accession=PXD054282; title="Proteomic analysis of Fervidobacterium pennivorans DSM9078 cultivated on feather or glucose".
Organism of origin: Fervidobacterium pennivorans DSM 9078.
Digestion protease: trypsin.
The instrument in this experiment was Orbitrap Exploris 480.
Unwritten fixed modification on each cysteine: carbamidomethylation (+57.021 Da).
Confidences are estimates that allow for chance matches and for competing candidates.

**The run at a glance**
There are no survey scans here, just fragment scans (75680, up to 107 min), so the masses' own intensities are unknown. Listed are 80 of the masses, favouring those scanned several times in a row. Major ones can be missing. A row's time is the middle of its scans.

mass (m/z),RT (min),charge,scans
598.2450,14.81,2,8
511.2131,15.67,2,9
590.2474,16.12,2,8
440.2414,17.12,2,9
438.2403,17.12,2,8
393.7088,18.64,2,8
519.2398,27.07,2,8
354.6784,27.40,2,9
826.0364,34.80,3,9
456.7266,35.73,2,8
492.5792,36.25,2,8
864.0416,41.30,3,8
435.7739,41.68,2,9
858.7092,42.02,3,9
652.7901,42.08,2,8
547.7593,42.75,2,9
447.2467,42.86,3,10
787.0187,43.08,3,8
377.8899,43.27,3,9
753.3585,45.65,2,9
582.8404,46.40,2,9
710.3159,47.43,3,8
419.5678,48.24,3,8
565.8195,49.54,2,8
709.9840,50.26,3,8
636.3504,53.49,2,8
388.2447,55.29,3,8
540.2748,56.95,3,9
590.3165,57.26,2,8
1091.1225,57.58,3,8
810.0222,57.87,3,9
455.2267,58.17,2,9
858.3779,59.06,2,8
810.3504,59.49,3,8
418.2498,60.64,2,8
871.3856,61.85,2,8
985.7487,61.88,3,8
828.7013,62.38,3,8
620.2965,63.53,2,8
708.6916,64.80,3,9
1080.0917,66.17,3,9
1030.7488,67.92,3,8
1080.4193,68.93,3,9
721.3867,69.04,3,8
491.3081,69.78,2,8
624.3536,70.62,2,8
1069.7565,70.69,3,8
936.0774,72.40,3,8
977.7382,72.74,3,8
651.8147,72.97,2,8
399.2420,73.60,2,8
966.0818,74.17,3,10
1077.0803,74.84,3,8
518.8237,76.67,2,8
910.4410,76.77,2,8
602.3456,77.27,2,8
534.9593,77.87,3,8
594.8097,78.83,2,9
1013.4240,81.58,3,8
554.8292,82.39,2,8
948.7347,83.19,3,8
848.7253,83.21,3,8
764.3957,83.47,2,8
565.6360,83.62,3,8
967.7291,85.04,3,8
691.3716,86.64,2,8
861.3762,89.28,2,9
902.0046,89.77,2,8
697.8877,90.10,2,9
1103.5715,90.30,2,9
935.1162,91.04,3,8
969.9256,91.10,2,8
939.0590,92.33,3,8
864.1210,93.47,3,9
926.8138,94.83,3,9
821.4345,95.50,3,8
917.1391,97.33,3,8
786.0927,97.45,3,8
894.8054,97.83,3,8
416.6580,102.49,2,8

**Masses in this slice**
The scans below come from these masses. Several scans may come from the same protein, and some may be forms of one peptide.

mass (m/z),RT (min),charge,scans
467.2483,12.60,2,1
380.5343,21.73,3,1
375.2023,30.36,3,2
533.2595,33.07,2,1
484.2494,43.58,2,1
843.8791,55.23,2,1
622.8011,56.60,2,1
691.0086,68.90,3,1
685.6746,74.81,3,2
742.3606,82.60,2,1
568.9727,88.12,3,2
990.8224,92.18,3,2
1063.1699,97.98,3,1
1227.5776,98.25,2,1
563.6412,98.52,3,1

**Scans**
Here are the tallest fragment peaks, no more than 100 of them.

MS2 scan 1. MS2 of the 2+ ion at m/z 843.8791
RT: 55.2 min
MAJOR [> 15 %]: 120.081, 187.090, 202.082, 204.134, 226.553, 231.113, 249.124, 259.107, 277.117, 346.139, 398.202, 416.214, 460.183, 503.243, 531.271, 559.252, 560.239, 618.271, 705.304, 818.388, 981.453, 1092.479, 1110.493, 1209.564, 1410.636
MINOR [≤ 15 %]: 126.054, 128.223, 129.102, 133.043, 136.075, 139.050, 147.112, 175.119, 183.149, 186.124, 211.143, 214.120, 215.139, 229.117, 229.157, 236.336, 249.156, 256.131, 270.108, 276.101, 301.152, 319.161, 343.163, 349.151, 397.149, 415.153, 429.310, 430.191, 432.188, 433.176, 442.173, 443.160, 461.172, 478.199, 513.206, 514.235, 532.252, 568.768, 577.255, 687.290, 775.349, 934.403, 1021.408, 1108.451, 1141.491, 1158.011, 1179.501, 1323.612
Annotated peaks: y1 +K = 147.112 | y2 +G = 204.134 | y3 +D = 319.161 | y4 +P = 416.214 | y5 +S = 503.243 | y6 +D = 618.271 | y7 +S = 705.304 | y8 +I = 818.388 | y9 +Y = 981.453 | y10 +E = 1110.493 | y11 +V = 1209.564 | y12 +N = 1323.612 | y13 +S = 1410.636 | b2 +EF = 277.117 | b4 +SN = 478.199 | b5 +V = 577.255 | y1-H2O = 129.102 | y2-H2O = 186.124 | y3-H2O = 301.152 | y4-H2O = 398.202 | y7-H2O = 687.290 | y10-H2O = 1092.479 | b2-H2O = 259.107 | b3-H2O = 346.139 | b4-H2O = 460.183 | b4-NH3 = 461.172 | b5-H2O = 559.252 | b5-NH3 = 560.239 | a2 = 249.124 | internal-SN = 202.082 | internal-NV = 214.120 | internal-VE = 229.117 | internal-PDG = 270.108 | internal-NVE = 343.163 | internal-FSN = 349.151 | internal-SNVE = 430.191 | imm F = 120.081 | imm Y = 136.075
ID: EFSNVEYISDSPDGK
Match confidence: 0.99
Other possibilities: none close
From: Dipeptidyl aminopeptidase/acylaminoacyl peptidase (Ferpe_1527, H9UDK2)

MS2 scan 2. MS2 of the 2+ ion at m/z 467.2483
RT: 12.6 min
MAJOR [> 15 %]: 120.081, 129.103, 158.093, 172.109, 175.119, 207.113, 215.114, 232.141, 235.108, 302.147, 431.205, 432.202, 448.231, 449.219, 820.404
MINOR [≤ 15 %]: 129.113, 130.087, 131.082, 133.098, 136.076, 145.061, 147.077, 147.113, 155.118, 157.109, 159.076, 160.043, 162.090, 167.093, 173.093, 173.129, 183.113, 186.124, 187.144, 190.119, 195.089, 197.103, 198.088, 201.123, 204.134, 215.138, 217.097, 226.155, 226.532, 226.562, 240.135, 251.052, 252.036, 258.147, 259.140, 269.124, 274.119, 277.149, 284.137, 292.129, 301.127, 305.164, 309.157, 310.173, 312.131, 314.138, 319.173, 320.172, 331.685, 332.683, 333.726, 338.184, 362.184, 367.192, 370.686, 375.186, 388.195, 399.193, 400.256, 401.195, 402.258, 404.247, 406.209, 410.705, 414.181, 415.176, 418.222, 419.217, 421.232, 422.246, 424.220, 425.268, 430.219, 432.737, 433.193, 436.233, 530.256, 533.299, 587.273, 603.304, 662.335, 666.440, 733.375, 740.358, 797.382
Annotated peaks: y1 +K = 147.113 | y3 +KE = 404.247 | y4 +E = 533.299 | y5 +E = 662.335 | y6 +A = 733.375 | y6++ = 367.192 | y7 +S = 820.404 | y7++ = 410.705 | b2 +LS = 201.123 | b4 +AE = 401.195 | y1-H2O = 129.103 | y1-NH3 = 130.087 | y2-H2O = 258.147 | b2-H2O = 183.113 | a2 = 173.129
ID: LSAEEKEK
Match confidence: 0.85
Other possibilities: none close
From: Dipeptidyl aminopeptidase/acylaminoacyl peptidase (Ferpe_1527, H9UDK2)

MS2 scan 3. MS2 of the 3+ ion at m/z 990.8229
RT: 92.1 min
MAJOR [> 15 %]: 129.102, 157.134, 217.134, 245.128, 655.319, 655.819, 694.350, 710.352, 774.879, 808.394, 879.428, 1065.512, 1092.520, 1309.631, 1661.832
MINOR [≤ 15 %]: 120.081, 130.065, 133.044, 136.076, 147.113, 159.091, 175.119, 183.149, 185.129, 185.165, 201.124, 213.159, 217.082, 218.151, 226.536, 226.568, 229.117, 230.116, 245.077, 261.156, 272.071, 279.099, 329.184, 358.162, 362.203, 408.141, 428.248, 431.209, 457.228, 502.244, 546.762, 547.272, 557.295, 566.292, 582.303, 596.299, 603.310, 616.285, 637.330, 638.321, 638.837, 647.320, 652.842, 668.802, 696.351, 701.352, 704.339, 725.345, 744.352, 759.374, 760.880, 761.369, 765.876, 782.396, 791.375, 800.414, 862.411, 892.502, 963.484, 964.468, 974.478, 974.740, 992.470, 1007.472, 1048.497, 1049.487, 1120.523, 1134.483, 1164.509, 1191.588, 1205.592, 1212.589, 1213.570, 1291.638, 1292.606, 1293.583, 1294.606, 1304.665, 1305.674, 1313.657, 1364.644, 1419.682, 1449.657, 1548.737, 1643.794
Annotated peaks: y1 +K = 147.113 | y2 +N = 261.156 | y3 +T = 362.203 | y5 +GF = 566.292 | y6 +A = 637.330 | y7 +G = 694.350 | y8 +N = 808.394 | y9 +A = 879.428 | y10 +W = 1065.512 | y11 +F = 1212.589 | y12 +P = 1309.631 | y12++ = 655.319 | b2 +AL = 185.129 | b4 +KD = 428.248 | b5 +E = 557.295 | b7 +KD = 800.414 | b8 +Y = 963.484 | b9 +E = 1092.520 | b9++ = 546.762 | b10 +V = 1191.588 | b10++ = 596.299 | b11 +L = 1304.665 | b11++ = 652.842 | b12 +D = 1419.682 | b12++ = 710.352 | b13 +E = 1548.737 | b13++ = 774.879 | b14 +I = 1661.832 | y1-H2O = 129.102 | y8-NH3 = 791.375 | y9-NH3 = 862.411 | y9-H2O++ = 431.209 | y12-NH3 = 1292.606 | b7-H2O = 782.396 | b12-H2O++ = 701.352 | b13-H2O++ = 765.876 | a2 = 157.134 | internal-VL-CO = 185.165 | internal-EV-CO = 201.124 | internal-VL = 213.159 | internal-DE-CO = 217.082 | internal-PF-CO = 217.134 | internal-EV = 229.117 | internal-DE = 245.077 | internal-PF = 245.128 | internal-DY = 279.099 | internal-LDE = 358.162 | internal-DYE = 408.141 | internal-EVLD = 457.228 | internal-PFWA = 502.244 | internal-PFWAN = 616.285 | imm F = 120.081 | imm Y = 136.076 | imm W = 159.091 | y12++ iso1 = 655.819 | b11 iso1 = 1305.674
ID: ALKDEKDYEVLDEIPFWANGAGFTNK
Match confidence: 0.99
Other possibilities: none close
From: Dipeptidyl aminopeptidase/acylaminoacyl peptidase (Ferpe_1527, H9UDK2)

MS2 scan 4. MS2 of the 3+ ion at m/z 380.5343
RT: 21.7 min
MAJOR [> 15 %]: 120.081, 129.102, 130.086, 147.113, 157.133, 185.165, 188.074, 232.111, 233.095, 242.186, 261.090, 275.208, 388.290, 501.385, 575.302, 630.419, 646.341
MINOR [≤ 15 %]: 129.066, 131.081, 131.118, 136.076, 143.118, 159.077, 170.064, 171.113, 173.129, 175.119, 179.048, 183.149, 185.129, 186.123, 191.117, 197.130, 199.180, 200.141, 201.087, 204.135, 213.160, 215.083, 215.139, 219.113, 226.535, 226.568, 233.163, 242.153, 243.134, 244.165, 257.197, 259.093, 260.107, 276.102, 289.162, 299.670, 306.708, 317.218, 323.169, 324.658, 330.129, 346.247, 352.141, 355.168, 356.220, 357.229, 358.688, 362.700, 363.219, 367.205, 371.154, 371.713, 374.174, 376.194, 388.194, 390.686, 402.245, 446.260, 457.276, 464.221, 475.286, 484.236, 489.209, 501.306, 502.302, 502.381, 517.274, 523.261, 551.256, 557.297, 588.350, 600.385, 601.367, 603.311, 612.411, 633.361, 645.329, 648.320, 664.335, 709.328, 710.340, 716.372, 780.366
Annotated peaks: y1 +R = 175.119 | y6 = 709.328 | y6++ = 355.168 | y7 +A = 780.366 | y7++ = 390.686 | y8++ +F = 464.221 | b2 +VI = 213.160 | y6-CH4SO = 645.329 | y6-CH4SO++ = 323.169 | y7-CH4SO = 716.372 | y7-CH4SO++ = 358.688 | a2 = 185.165 | imm F = 120.081
ID: VIFAGSDM[+15.9949]KR
Match confidence: 0.85
Other possibilities: none close
From: Dipeptidyl aminopeptidase/acylaminoacyl peptidase (Ferpe_1527, H9UDK2)

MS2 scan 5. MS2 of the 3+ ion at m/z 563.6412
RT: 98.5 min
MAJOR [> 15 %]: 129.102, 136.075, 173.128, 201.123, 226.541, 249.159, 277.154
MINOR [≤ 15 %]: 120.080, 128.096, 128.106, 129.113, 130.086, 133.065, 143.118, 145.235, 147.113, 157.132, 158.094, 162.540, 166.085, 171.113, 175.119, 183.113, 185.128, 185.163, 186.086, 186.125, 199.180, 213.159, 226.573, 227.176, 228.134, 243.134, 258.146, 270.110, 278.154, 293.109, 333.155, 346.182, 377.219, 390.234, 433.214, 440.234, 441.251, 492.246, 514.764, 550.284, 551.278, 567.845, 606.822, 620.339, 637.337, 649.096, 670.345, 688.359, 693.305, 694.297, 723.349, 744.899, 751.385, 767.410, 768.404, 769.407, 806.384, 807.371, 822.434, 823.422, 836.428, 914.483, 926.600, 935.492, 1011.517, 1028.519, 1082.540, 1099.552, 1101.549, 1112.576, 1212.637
Annotated peaks: y1 +K = 147.113 | y2 +M = 278.154 | y3 +V = 377.219 | y4 +D = 492.246 | y5 +K = 620.339 | y6 +F = 767.410 | y7 +F = 914.483 | y8 +N = 1028.519 | y8++ = 514.764 | y9 +A = 1099.552 | y9++ = 550.284 | y10 +I = 1212.637 | y10++ = 606.822 | y11++ +Y = 688.359 | y12++ +L = 744.899 | b2 +TV = 201.123 | y1-H2O = 129.102 | y1-NH3 = 130.086 | y9-NH3 = 1082.540 | b2-H2O = 183.113 | a2 = 173.128 | internal-IA-CO = 157.132 | internal-AN-CO = 158.094 | internal-IA = 185.128 | internal-VL-CO = 185.163 | internal-AN = 186.086 | internal-VL = 213.159 | internal-LY-CO = 249.159 | internal-LY = 277.154 | internal-ANF = 333.155 | internal-LYI = 390.234 | imm F = 120.080 | imm Y = 136.075
ID: TVLYIANFFKDVMK
Match confidence: 0.99
Other possibilities: none close
From: Dipeptidyl aminopeptidase/acylaminoacyl peptidase (Ferpe_1527, H9UDK2)
Likely co-fragmented peptide: LLGDGVDVLLEMSGNR (3+), giving y1 = 175.119 | b2 = 227.176 | y3 = 346.182 | y4 = 433.214 | b8 = 769.407 | y7 = 806.384

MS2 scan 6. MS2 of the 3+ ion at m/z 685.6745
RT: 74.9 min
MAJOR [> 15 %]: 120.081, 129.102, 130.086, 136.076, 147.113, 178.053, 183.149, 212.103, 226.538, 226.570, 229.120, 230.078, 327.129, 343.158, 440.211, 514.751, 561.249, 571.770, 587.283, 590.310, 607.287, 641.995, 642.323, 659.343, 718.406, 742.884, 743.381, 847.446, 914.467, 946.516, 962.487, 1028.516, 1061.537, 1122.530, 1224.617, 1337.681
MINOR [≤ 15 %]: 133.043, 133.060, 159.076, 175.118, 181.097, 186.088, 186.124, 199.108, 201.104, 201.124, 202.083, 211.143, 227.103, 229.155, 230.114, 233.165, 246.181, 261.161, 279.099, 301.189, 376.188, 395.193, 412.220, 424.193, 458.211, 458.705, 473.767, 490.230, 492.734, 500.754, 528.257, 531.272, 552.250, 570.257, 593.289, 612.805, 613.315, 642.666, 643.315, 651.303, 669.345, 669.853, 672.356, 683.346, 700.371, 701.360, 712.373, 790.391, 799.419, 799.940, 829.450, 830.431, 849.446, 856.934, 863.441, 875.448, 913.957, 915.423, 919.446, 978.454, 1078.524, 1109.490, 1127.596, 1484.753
Annotated peaks: y1 +K = 147.113 | y2 +V = 246.181 | y5 +NET = 590.310 | y6 +K = 718.406 | y7 +E = 847.446 | y8 +V = 946.516 | y8++ = 473.767 | y9 +D = 1061.537 | y9++ = 531.272 | y10 +Y = 1224.617 | y10++ = 612.805 | y11 +L = 1337.681 | y11++ = 669.345 | y12 +F = 1484.753 | y12++ = 742.884 | y13++ +L = 799.419 | y14++ +D = 856.934 | y15++ +N = 913.957 | y16++ +P = 962.487 | b9 = 1109.490 | y1-H2O = 129.102 | y1-NH3 = 130.086 | y2-NH3 = 229.155 | y7-NH3 = 830.431 | a2 = 201.104 | internal-PND = 327.129 | internal-NDL = 343.158 | internal-PNDL = 440.211 | internal-NDLF = 490.230 | imm F = 120.081 | imm Y = 136.076 | y11++ iso1 = 669.853 | y12++ iso1 = 743.381
ID: MPNDLFLYDVEKNETVK
Match confidence: 0.99
Other possibilities: none close
From: Dipeptidyl aminopeptidase/acylaminoacyl peptidase (Ferpe_1527, H9UDK2)

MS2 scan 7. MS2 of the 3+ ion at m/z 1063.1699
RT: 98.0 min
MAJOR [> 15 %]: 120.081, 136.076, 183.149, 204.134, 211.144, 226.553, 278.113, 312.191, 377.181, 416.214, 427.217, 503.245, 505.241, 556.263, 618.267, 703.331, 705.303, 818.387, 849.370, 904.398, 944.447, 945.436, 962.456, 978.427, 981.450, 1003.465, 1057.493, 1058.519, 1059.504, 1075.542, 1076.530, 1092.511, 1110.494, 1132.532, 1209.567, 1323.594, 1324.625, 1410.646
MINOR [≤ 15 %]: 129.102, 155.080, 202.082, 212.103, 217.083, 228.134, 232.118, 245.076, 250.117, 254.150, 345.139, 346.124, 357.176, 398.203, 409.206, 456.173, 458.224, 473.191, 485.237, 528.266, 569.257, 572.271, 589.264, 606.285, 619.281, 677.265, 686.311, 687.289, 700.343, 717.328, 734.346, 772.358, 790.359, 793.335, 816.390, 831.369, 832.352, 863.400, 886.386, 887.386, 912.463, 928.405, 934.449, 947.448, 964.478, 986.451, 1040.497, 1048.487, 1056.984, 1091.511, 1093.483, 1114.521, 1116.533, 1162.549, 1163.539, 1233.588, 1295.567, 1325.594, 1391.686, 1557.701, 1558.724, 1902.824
Compared with scan 1, this peptide measures about 1500.74 Da heavier. Recurring here: that scan's y6, y7, y8, y9, y10, y11, y12 and y13.
Annotated peaks: y2 +GK = 204.134 | y4 +PD = 416.214 | y5 +S = 503.245 | y6 +D = 618.267 | y7 +S = 705.303 | y8 +I = 818.387 | y9 +Y = 981.450 | y10 +E = 1110.494 | y11 +V = 1209.567 | y12 +N = 1323.594 | y13 +S = 1410.646 | y14 +F = 1557.701 | y17 +TDE = 1902.824 | y19++ +PI = 1056.984 | b2 +YN = 278.113 | b3 +V = 377.181 | b4 +Q = 505.241 | b5 +T = 606.285 | b6 +Q = 734.346 | b7 +D = 849.370 | b8 +I = 962.456 | b9 +I = 1075.542 | y1-H2O = 129.102 | y4-H2O = 398.203 | y5-H2O = 485.237 | y7-H2O = 687.289 | b5-NH3 = 589.264 | b7-H2O = 831.369 | b7-NH3 = 832.352 | b8-H2O = 944.447 | b8-NH3 = 945.436 | b9-NH3 = 1058.519 | a2 = 250.117 | prec-NH3+++ = 1057.493 | internal-IP-CO = 183.149 | internal-SN = 202.082 | internal-IP = 211.144 | internal-TD = 217.083 | internal-VQ = 228.134 | internal-DE = 245.076 | internal-PIT = 312.191 | internal-TQD = 345.139 | internal-TDE = 346.124 | internal-QDI = 357.176 | internal-PITD = 427.217 | internal-TQDI = 458.224 | internal-PITDE = 556.263 | internal-PITDEF = 703.331 | imm F = 120.081 | imm Y = 136.076
ID: YNVQTQDIIPITDEFSNVEYISDSPDGK
Match confidence: 0.99
Other possibilities: none close
From: Dipeptidyl aminopeptidase/acylaminoacyl peptidase (Ferpe_1527, H9UDK2)

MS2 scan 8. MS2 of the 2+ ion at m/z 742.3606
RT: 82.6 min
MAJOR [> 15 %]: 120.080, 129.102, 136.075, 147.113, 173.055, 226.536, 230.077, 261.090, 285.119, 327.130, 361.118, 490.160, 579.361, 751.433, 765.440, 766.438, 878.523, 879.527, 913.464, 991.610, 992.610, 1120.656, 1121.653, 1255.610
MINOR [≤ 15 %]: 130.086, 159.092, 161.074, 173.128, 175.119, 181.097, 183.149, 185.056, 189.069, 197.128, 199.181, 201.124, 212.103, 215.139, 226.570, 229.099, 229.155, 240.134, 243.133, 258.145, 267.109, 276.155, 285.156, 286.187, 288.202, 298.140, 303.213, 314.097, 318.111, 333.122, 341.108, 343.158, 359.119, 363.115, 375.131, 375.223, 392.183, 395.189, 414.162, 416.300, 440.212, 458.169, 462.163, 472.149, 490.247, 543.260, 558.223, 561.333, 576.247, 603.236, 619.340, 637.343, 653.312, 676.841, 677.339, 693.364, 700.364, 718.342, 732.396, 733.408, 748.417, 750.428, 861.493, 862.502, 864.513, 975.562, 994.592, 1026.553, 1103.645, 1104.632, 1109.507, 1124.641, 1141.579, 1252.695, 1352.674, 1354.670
Against scan 6, the neutral mass is about 571.30 Da lighter. Shared peaks include that scan's b9 and y1. Shifted by that mass: scan 6's y7 to 276.155 (y2 here), y8 to 375.223 (y3 here), y9 to 490.247 (y4 here), y10 to 653.312 (y5 here), y12 to 913.464 (y7 here).
Annotated peaks: y1 +K = 147.113 | y2 +E = 276.155 | y3 +V = 375.223 | y4 +D = 490.247 | y5 +Y = 653.312 | y7 +FL = 913.464 | y8 +L = 1026.553 | y9 +D = 1141.579 | y10 +N = 1255.610 | y11 +P = 1352.674 | y11++ = 676.841 | b2 +MP = 229.099 | b4 +ND = 458.169 | b9 = 1109.507 | y1-H2O = 129.102 | y1-NH3 = 130.086 | y2-H2O = 258.145 | imm F = 120.080 | imm Y = 136.075 | y11++ iso1 = 677.339
ID: MPNDLFLYDVEK
Match confidence: 0.99
Other possibilities: none close
From: Dipeptidyl aminopeptidase/acylaminoacyl peptidase (Ferpe_1527, H9UDK2)

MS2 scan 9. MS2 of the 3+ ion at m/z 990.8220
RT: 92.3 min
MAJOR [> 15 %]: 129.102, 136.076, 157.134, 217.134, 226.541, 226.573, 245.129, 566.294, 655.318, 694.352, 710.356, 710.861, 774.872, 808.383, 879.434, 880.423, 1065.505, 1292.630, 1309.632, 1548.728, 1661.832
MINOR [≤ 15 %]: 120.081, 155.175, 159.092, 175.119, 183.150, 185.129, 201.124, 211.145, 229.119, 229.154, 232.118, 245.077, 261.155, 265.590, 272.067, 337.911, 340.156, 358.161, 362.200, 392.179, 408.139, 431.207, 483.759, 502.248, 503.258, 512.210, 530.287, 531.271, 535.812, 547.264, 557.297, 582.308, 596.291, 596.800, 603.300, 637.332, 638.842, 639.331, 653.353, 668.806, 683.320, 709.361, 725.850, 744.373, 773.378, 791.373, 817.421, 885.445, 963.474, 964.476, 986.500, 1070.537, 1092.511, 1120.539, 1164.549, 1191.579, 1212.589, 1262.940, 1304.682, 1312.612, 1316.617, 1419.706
The same precursor as scan 3 and at about the same time. Recurring here: that scan's y6, y7, y8, y9, y10, y11, y12 and y12++.
Annotated peaks: y2 +NK = 261.155 | y3 +T = 362.200 | y5 +GF = 566.294 | y6 +A = 637.332 | y7 +G = 694.352 | y8 +N = 808.383 | y9 +A = 879.434 | y10 +W = 1065.505 | y11 +F = 1212.589 | y12 +P = 1309.632 | y12++ = 655.318 | b2 +AL = 185.129 | b5 +KDE = 557.297 | b8 +KDY = 963.474 | b9 +E = 1092.511 | b10 +V = 1191.579 | b10++ = 596.291 | b11 +L = 1304.682 | b12 +D = 1419.706 | b12++ = 710.356 | b13 +E = 1548.728 | b13++ = 774.872 | b14 +I = 1661.832 | y1-H2O = 129.102 | y8-NH3 = 791.373 | y9-H2O++ = 431.207 | y12-NH3 = 1292.630 | a2 = 157.134 | internal-IP-CO = 183.150 | internal-EV-CO = 201.124 | internal-IP = 211.145 | internal-PF-CO = 217.134 | internal-EV = 229.119 | internal-DE = 245.077 | internal-PF = 245.129 | internal-LDE = 358.161 | internal-YEV = 392.179 | internal-DYE = 408.139 | internal-PFWA = 502.248 | imm F = 120.081 | imm Y = 136.076 | imm W = 159.092 | b12++ iso1 = 710.861 | b8 iso1 = 964.476
ID: ALKDEKDYEVLDEIPFWANGAGFTNK
Match confidence: 0.99
Other possibilities: none close
From: Dipeptidyl aminopeptidase/acylaminoacyl peptidase (Ferpe_1527, H9UDK2)

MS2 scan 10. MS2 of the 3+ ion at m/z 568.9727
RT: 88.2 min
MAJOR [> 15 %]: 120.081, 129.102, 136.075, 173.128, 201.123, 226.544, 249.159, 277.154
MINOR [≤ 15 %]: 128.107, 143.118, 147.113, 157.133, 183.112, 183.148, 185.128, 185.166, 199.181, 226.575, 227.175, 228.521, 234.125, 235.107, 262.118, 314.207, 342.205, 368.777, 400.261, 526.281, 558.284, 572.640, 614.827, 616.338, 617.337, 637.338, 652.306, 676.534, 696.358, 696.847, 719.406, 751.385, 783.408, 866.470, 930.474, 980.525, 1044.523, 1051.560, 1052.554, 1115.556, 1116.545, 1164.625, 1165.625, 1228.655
Compared with scan 5, this peptide measures about 15.99 Da heavier. Recurring here: that scan's b2 and y1. Shifted by that mass, divided by the ion's charge: that scan's y6 to 783.408, y7 to 930.474, y8 to 1044.523, y9 to 1115.556, y9++ to 558.284.
Annotated peaks: y1 +K = 147.113 | y6 = 783.408 | y7 +F = 930.474 | y8 +N = 1044.523 | y9 +A = 1115.556 | y9++ = 558.284 | y10 +I = 1228.655 | y10++ = 614.827 | y11++ +Y = 696.358 | b2 +TV = 201.123 | b3 +L = 314.207 | y1-H2O = 129.102 | y6-CH4SO = 719.406 | y8-CH4SO = 980.525 | y9-CH4SO++ = 526.281 | b2-H2O = 183.112 | b9-H2O = 1051.560 | b9-NH3 = 1052.554 | a2 = 173.128 | internal-IA-CO = 157.133 | internal-IA = 185.128 | internal-NF-CO = 234.125 | internal-LY-CO = 249.159 | internal-NF = 262.118 | internal-LY = 277.154 | imm F = 120.081 | imm Y = 136.075
ID: TVLYIANFFKDVM[+15.9949]K
Match confidence: 0.99
Other possibilities: none close
From: Dipeptidyl aminopeptidase/acylaminoacyl peptidase (Ferpe_1527, H9UDK2)

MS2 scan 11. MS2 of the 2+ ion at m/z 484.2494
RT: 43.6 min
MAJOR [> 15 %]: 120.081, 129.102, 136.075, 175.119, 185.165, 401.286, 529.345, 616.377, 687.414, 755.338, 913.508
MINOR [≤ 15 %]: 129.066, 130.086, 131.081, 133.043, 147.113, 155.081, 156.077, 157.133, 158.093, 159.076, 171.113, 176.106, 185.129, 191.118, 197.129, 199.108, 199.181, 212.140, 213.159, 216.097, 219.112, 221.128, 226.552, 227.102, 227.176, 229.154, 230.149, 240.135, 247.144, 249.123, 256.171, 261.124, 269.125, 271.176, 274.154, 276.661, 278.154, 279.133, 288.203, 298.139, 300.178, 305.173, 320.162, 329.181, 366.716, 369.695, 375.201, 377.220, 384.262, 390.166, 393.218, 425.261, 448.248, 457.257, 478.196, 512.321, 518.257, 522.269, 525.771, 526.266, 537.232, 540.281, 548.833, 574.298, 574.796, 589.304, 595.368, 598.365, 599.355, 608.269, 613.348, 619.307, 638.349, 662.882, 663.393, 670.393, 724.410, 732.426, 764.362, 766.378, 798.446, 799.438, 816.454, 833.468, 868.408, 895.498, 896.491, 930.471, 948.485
Relative to scan 4, the neutral mass is about 172.10 Da lighter. Shared peaks include scan 4's b2. Moved by the same mass: that scan's y6 to 537.232 (y5 here), y7 to 608.269 (y6 here).
Annotated peaks: y1 +K = 147.113 | y2 +M = 278.154 | y5 +GSD = 537.232 | y6 +A = 608.269 | y7 +F = 755.338 | b2 +VI = 213.159 | y1-H2O = 129.102 | y1-NH3 = 130.086 | y2-NH3 = 261.124 | a2 = 185.165 | internal-AGS = 216.097 | imm F = 120.081
ID: VIFAGSDMK
Match confidence: 0.99
Other possibilities: none close
From: Dipeptidyl aminopeptidase/acylaminoacyl peptidase (Ferpe_1527, H9UDK2)
Likely co-fragmented peptide: FTKYPEASQIIR (3+), giving y1 = 175.119 | b2 = 249.123 | y2 = 288.203 | b3 = 377.220 | y3 = 401.286 | y4 = 529.345 | b4 = 540.281 | y5 = 616.377 | y6 = 687.414 | b6 = 766.378 | y7 = 816.454 | y8 = 913.508

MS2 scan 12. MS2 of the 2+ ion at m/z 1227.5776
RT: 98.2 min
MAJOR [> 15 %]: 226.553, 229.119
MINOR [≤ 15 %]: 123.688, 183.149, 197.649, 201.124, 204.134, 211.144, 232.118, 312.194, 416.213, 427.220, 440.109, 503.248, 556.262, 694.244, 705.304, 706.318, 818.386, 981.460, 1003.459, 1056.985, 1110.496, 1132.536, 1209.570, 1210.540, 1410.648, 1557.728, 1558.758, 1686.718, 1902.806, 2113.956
Relative to scan 7, the neutral mass is about 733.35 Da lighter. Shared peaks include scan 7's y8, y9, y10, y11, y13, y14, y17 and y19++.
Annotated peaks: y2 +GK = 204.134 | y4 +PD = 416.213 | y5 +S = 503.248 | y7 +SD = 705.304 | y8 +I = 818.386 | y9 +Y = 981.460 | y10 +E = 1110.496 | y11 +V = 1209.570 | y13 +SN = 1410.648 | y14 +F = 1557.728 | y15 +E = 1686.718 | y17 +TD = 1902.806 | y19++ +PI = 1056.985 | b2 +DI = 229.119 | a2 = 201.124 | internal-IP-CO = 183.149 | internal-IP = 211.144 | internal-PIT = 312.194 | internal-PITD = 427.220 | internal-PITDE = 556.262
ID: DIIPITDEFSNVEYISDSPDGK
Match confidence: 0.99
Other possibilities: none close
From: Dipeptidyl aminopeptidase/acylaminoacyl peptidase (Ferpe_1527, H9UDK2)

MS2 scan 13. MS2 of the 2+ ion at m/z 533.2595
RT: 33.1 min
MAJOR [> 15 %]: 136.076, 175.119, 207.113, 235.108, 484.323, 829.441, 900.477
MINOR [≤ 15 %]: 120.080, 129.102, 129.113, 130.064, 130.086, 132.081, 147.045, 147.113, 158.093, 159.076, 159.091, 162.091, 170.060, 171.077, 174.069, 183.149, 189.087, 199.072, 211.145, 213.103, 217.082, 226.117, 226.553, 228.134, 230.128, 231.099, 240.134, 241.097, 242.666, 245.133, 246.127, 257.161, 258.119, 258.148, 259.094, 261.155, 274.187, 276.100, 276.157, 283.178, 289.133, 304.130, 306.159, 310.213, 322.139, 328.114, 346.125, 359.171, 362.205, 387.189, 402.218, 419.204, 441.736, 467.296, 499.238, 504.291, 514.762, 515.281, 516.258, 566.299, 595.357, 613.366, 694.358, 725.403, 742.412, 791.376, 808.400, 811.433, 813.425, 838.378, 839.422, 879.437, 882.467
Compared with scan 9, the neutral mass is about 1904.94 Da lighter. Recurring here: scan 9's y2, y3, y5, y7, y8 and y9.
Annotated peaks: y1 +K = 147.113 | y2 +N = 261.155 | y3 +T = 362.205 | y5 +GF = 566.299 | y7 +GA = 694.358 | y8 +N = 808.400 | y9 +A = 879.437 | b2 +WA = 258.119 | y1-H2O = 129.102 | y1-NH3 = 130.086 | y8-NH3 = 791.376 | a2 = 230.128 | imm F = 120.080 | imm W = 159.091
ID: WANGAGFTNK
Match confidence: 0.90
Other possibilities: none close
From: Dipeptidyl aminopeptidase/acylaminoacyl peptidase (Ferpe_1527, H9UDK2)

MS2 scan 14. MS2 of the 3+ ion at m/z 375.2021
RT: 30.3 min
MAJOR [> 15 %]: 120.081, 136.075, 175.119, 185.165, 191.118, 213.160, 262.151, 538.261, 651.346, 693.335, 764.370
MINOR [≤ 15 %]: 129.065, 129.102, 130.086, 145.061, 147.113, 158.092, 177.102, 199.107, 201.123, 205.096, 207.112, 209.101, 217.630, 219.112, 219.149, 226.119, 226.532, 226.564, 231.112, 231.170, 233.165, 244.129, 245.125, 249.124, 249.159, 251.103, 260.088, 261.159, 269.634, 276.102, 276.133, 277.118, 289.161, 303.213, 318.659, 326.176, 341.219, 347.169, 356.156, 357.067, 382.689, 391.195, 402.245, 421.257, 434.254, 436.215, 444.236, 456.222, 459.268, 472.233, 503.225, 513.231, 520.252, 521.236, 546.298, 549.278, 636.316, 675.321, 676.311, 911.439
Against scan 4, this peptide measures about 16.00 Da lighter. Shared peaks include that scan's b2 and y1. Shifted by that mass, divided by the ion's charge: that scan's y6 to 693.335, y6++ to 347.169, y7 to 764.370, y7++ to 382.689, y8++ to 456.222.
Annotated peaks: y1 +R = 175.119 | y2 +K = 303.213 | y3 +M = 434.254 | y3++ = 217.630 | y4 +D = 549.278 | y5 +S = 636.316 | y5++ = 318.659 | y6 +G = 693.335 | y6++ = 347.169 | y7 +A = 764.370 | y7++ = 382.689 | y8 +F = 911.439 | y8++ = 456.222 | b2 +VI = 213.160 | y1-NH3 = 158.092 | y6-H2O = 675.321 | y6-NH3 = 676.311 | a2 = 185.165 | internal-AG = 129.065 | internal-GS = 145.061 | internal-FA-CO = 191.118 | internal-FA = 219.112 | internal-IF-CO = 233.165 | internal-GSD = 260.088 | internal-IF = 261.159 | internal-FAG = 276.133 | imm F = 120.081
ID: VIFAGSDMKR
Match confidence: 0.99
Other possibilities: none close
From: Dipeptidyl aminopeptidase/acylaminoacyl peptidase (Ferpe_1527, H9UDK2)

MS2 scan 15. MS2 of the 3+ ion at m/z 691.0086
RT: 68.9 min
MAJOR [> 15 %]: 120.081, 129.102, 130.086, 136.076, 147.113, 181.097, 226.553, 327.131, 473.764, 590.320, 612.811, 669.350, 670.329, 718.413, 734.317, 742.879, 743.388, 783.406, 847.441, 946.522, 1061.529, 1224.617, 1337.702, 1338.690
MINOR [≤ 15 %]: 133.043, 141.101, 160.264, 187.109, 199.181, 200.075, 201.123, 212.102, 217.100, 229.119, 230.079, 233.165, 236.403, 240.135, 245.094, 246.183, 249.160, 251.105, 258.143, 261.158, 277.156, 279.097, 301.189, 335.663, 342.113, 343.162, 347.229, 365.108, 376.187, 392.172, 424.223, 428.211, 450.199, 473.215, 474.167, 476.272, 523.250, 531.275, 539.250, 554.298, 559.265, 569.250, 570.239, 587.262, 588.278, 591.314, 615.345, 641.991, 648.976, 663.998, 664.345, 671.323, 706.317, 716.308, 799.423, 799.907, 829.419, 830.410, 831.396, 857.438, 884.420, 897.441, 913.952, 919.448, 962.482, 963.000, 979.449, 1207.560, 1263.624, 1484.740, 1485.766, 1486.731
Against scan 6, the neutral mass is about 16.00 Da heavier. Recurring here: that scan's y10++, y11, y11++, y12, y12++, y13++, y15++ and y16++.
Annotated peaks: y1 +K = 147.113 | y2 +V = 246.183 | y3 +T = 347.229 | y4 +E = 476.272 | y5 +N = 590.320 | y6 +K = 718.413 | y7 +E = 847.441 | y7++ = 424.223 | y8 +V = 946.522 | y8++ = 473.764 | y9 +D = 1061.529 | y9++ = 531.275 | y10 +Y = 1224.617 | y10++ = 612.811 | y11 +L = 1337.702 | y11++ = 669.350 | y12 +F = 1484.740 | y12++ = 742.879 | y13++ +L = 799.423 | y15++ +ND = 913.952 | y16++ +P = 962.482 | y16+++ = 641.991 | b2 +M[+15.9949]P = 245.094 | b4 +ND = 474.167 | b6 +LF = 734.317 | y1-H2O = 129.102 | y1-NH3 = 130.086 | y7-NH3 = 830.410 | y10-NH3 = 1207.560 | b2-CH4SO = 181.097 | b3-NH3 = 342.113 | b5-CH4SO = 523.250 | b5-H2O = 569.250 | b6-H2O = 716.308 | b7-CH4SO = 783.406 | a2 = 217.100 | a6 = 706.317 | internal-TV = 201.123 | internal-PN = 212.102 | internal-DL = 229.119 | internal-ND = 230.079 | internal-LF-CO = 233.165 | internal-EK-H2O = 240.135 | internal-LY-CO = 249.160 | internal-EK = 258.143 | internal-LF = 261.158 | internal-LY = 277.156 | internal-YD = 279.097 | internal-PND = 327.131 | internal-NDL = 343.162 | internal-DLF = 376.187 | internal-FLYD = 539.250 | imm F = 120.081 | imm Y = 136.076
ID: M[+15.9949]PNDLFLYDVEKNETVK
Match confidence: 0.99
Other possibilities: none close
From: Dipeptidyl aminopeptidase/acylaminoacyl peptidase (Ferpe_1527, H9UDK2)

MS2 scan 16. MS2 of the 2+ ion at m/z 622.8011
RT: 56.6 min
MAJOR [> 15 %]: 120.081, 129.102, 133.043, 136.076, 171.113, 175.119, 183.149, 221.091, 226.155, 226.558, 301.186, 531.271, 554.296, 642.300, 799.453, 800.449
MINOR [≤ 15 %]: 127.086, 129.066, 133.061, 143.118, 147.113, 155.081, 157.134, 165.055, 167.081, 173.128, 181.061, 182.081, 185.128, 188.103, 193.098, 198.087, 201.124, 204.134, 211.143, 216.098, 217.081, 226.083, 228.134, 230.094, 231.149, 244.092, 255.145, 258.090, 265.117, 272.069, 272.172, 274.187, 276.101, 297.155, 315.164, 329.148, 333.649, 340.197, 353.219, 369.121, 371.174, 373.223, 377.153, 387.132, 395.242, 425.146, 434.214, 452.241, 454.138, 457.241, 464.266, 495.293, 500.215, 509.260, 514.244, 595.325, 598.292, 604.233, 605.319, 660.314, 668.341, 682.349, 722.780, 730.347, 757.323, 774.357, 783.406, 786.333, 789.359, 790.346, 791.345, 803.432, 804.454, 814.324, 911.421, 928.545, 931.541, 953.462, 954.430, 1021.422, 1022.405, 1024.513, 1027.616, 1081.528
Annotated peaks: y1 +Y = 182.081 | y2 +F = 329.148 | y3 +K = 457.241 | y4 +P = 554.296 | y5 +N = 668.341 | y7 +NE = 911.421 | y8 +I = 1024.513 | y9 +G = 1081.528 | b2 +YG = 221.091 | a2 = 193.098 | internal-NPK = 340.197 | internal-PKF = 373.223 | imm F = 120.081 | imm Y = 136.076
ID: YGINENPKFY
Match confidence: 0.98
Other possibilities: none close
From: Dipeptidyl aminopeptidase/acylaminoacyl peptidase (Ferpe_1527, H9UDK2)

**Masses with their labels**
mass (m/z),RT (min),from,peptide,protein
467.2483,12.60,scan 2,LSAEEKEK,Dipeptidyl aminopeptidase/acylaminoacyl peptidase (H9UDK2)
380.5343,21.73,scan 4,VIFAGSDM[+15.9949]KR,Dipeptidyl aminopeptidase/acylaminoacyl peptidase (H9UDK2)
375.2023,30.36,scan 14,VIFAGSDMKR,Dipeptidyl aminopeptidase/acylaminoacyl peptidase (H9UDK2)
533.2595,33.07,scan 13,WANGAGFTNK,Dipeptidyl aminopeptidase/acylaminoacyl peptidase (H9UDK2)
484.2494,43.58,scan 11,VIFAGSDMK,Dipeptidyl aminopeptidase/acylaminoacyl peptidase (H9UDK2)
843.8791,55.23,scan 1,EFSNVEYISDSPDGK,Dipeptidyl aminopeptidase/acylaminoacyl peptidase (H9UDK2)
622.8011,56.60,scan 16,YGINENPKFY,Dipeptidyl aminopeptidase/acylaminoacyl peptidase (H9UDK2)
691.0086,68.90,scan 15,M[+15.9949]PNDLFLYDVEKNETVK,Dipeptidyl aminopeptidase/acylaminoacyl peptidase (H9UDK2)
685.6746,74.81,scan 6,MPNDLFLYDVEKNETVK,Dipeptidyl aminopeptidase/acylaminoacyl peptidase (H9UDK2)
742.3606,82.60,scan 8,MPNDLFLYDVEK,Dipeptidyl aminopeptidase/acylaminoacyl peptidase (H9UDK2)
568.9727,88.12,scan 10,TVLYIANFFKDVM[+15.9949]K,Dipeptidyl aminopeptidase/acylaminoacyl peptidase (H9UDK2)
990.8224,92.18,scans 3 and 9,ALKDEKDYEVLDEIPFWANGAGFTNK,Dipeptidyl aminopeptidase/acylaminoacyl peptidase (H9UDK2)
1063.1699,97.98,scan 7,YNVQTQDIIPITDEFSNVEYISDSPDGK,Dipeptidyl aminopeptidase/acylaminoacyl peptidase (H9UDK2)
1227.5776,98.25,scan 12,DIIPITDEFSNVEYISDSPDGK,Dipeptidyl aminopeptidase/acylaminoacyl peptidase (H9UDK2)
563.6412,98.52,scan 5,TVLYIANFFKDVMK,Dipeptidyl aminopeptidase/acylaminoacyl peptidase (H9UDK2)

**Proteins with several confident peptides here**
- Scans 1, 2, 3, 4, 5, 6, 7, 8, 9, 10, 11, 12, 13, 14, 15 and 16: 12 peptides of Dipeptidyl aminopeptidase/acylaminoacyl peptidase (Ferpe_1527, H9UDK2). These scans cover residues 145-152, 156-181, 189-247 and 266-285 of its 668 residues.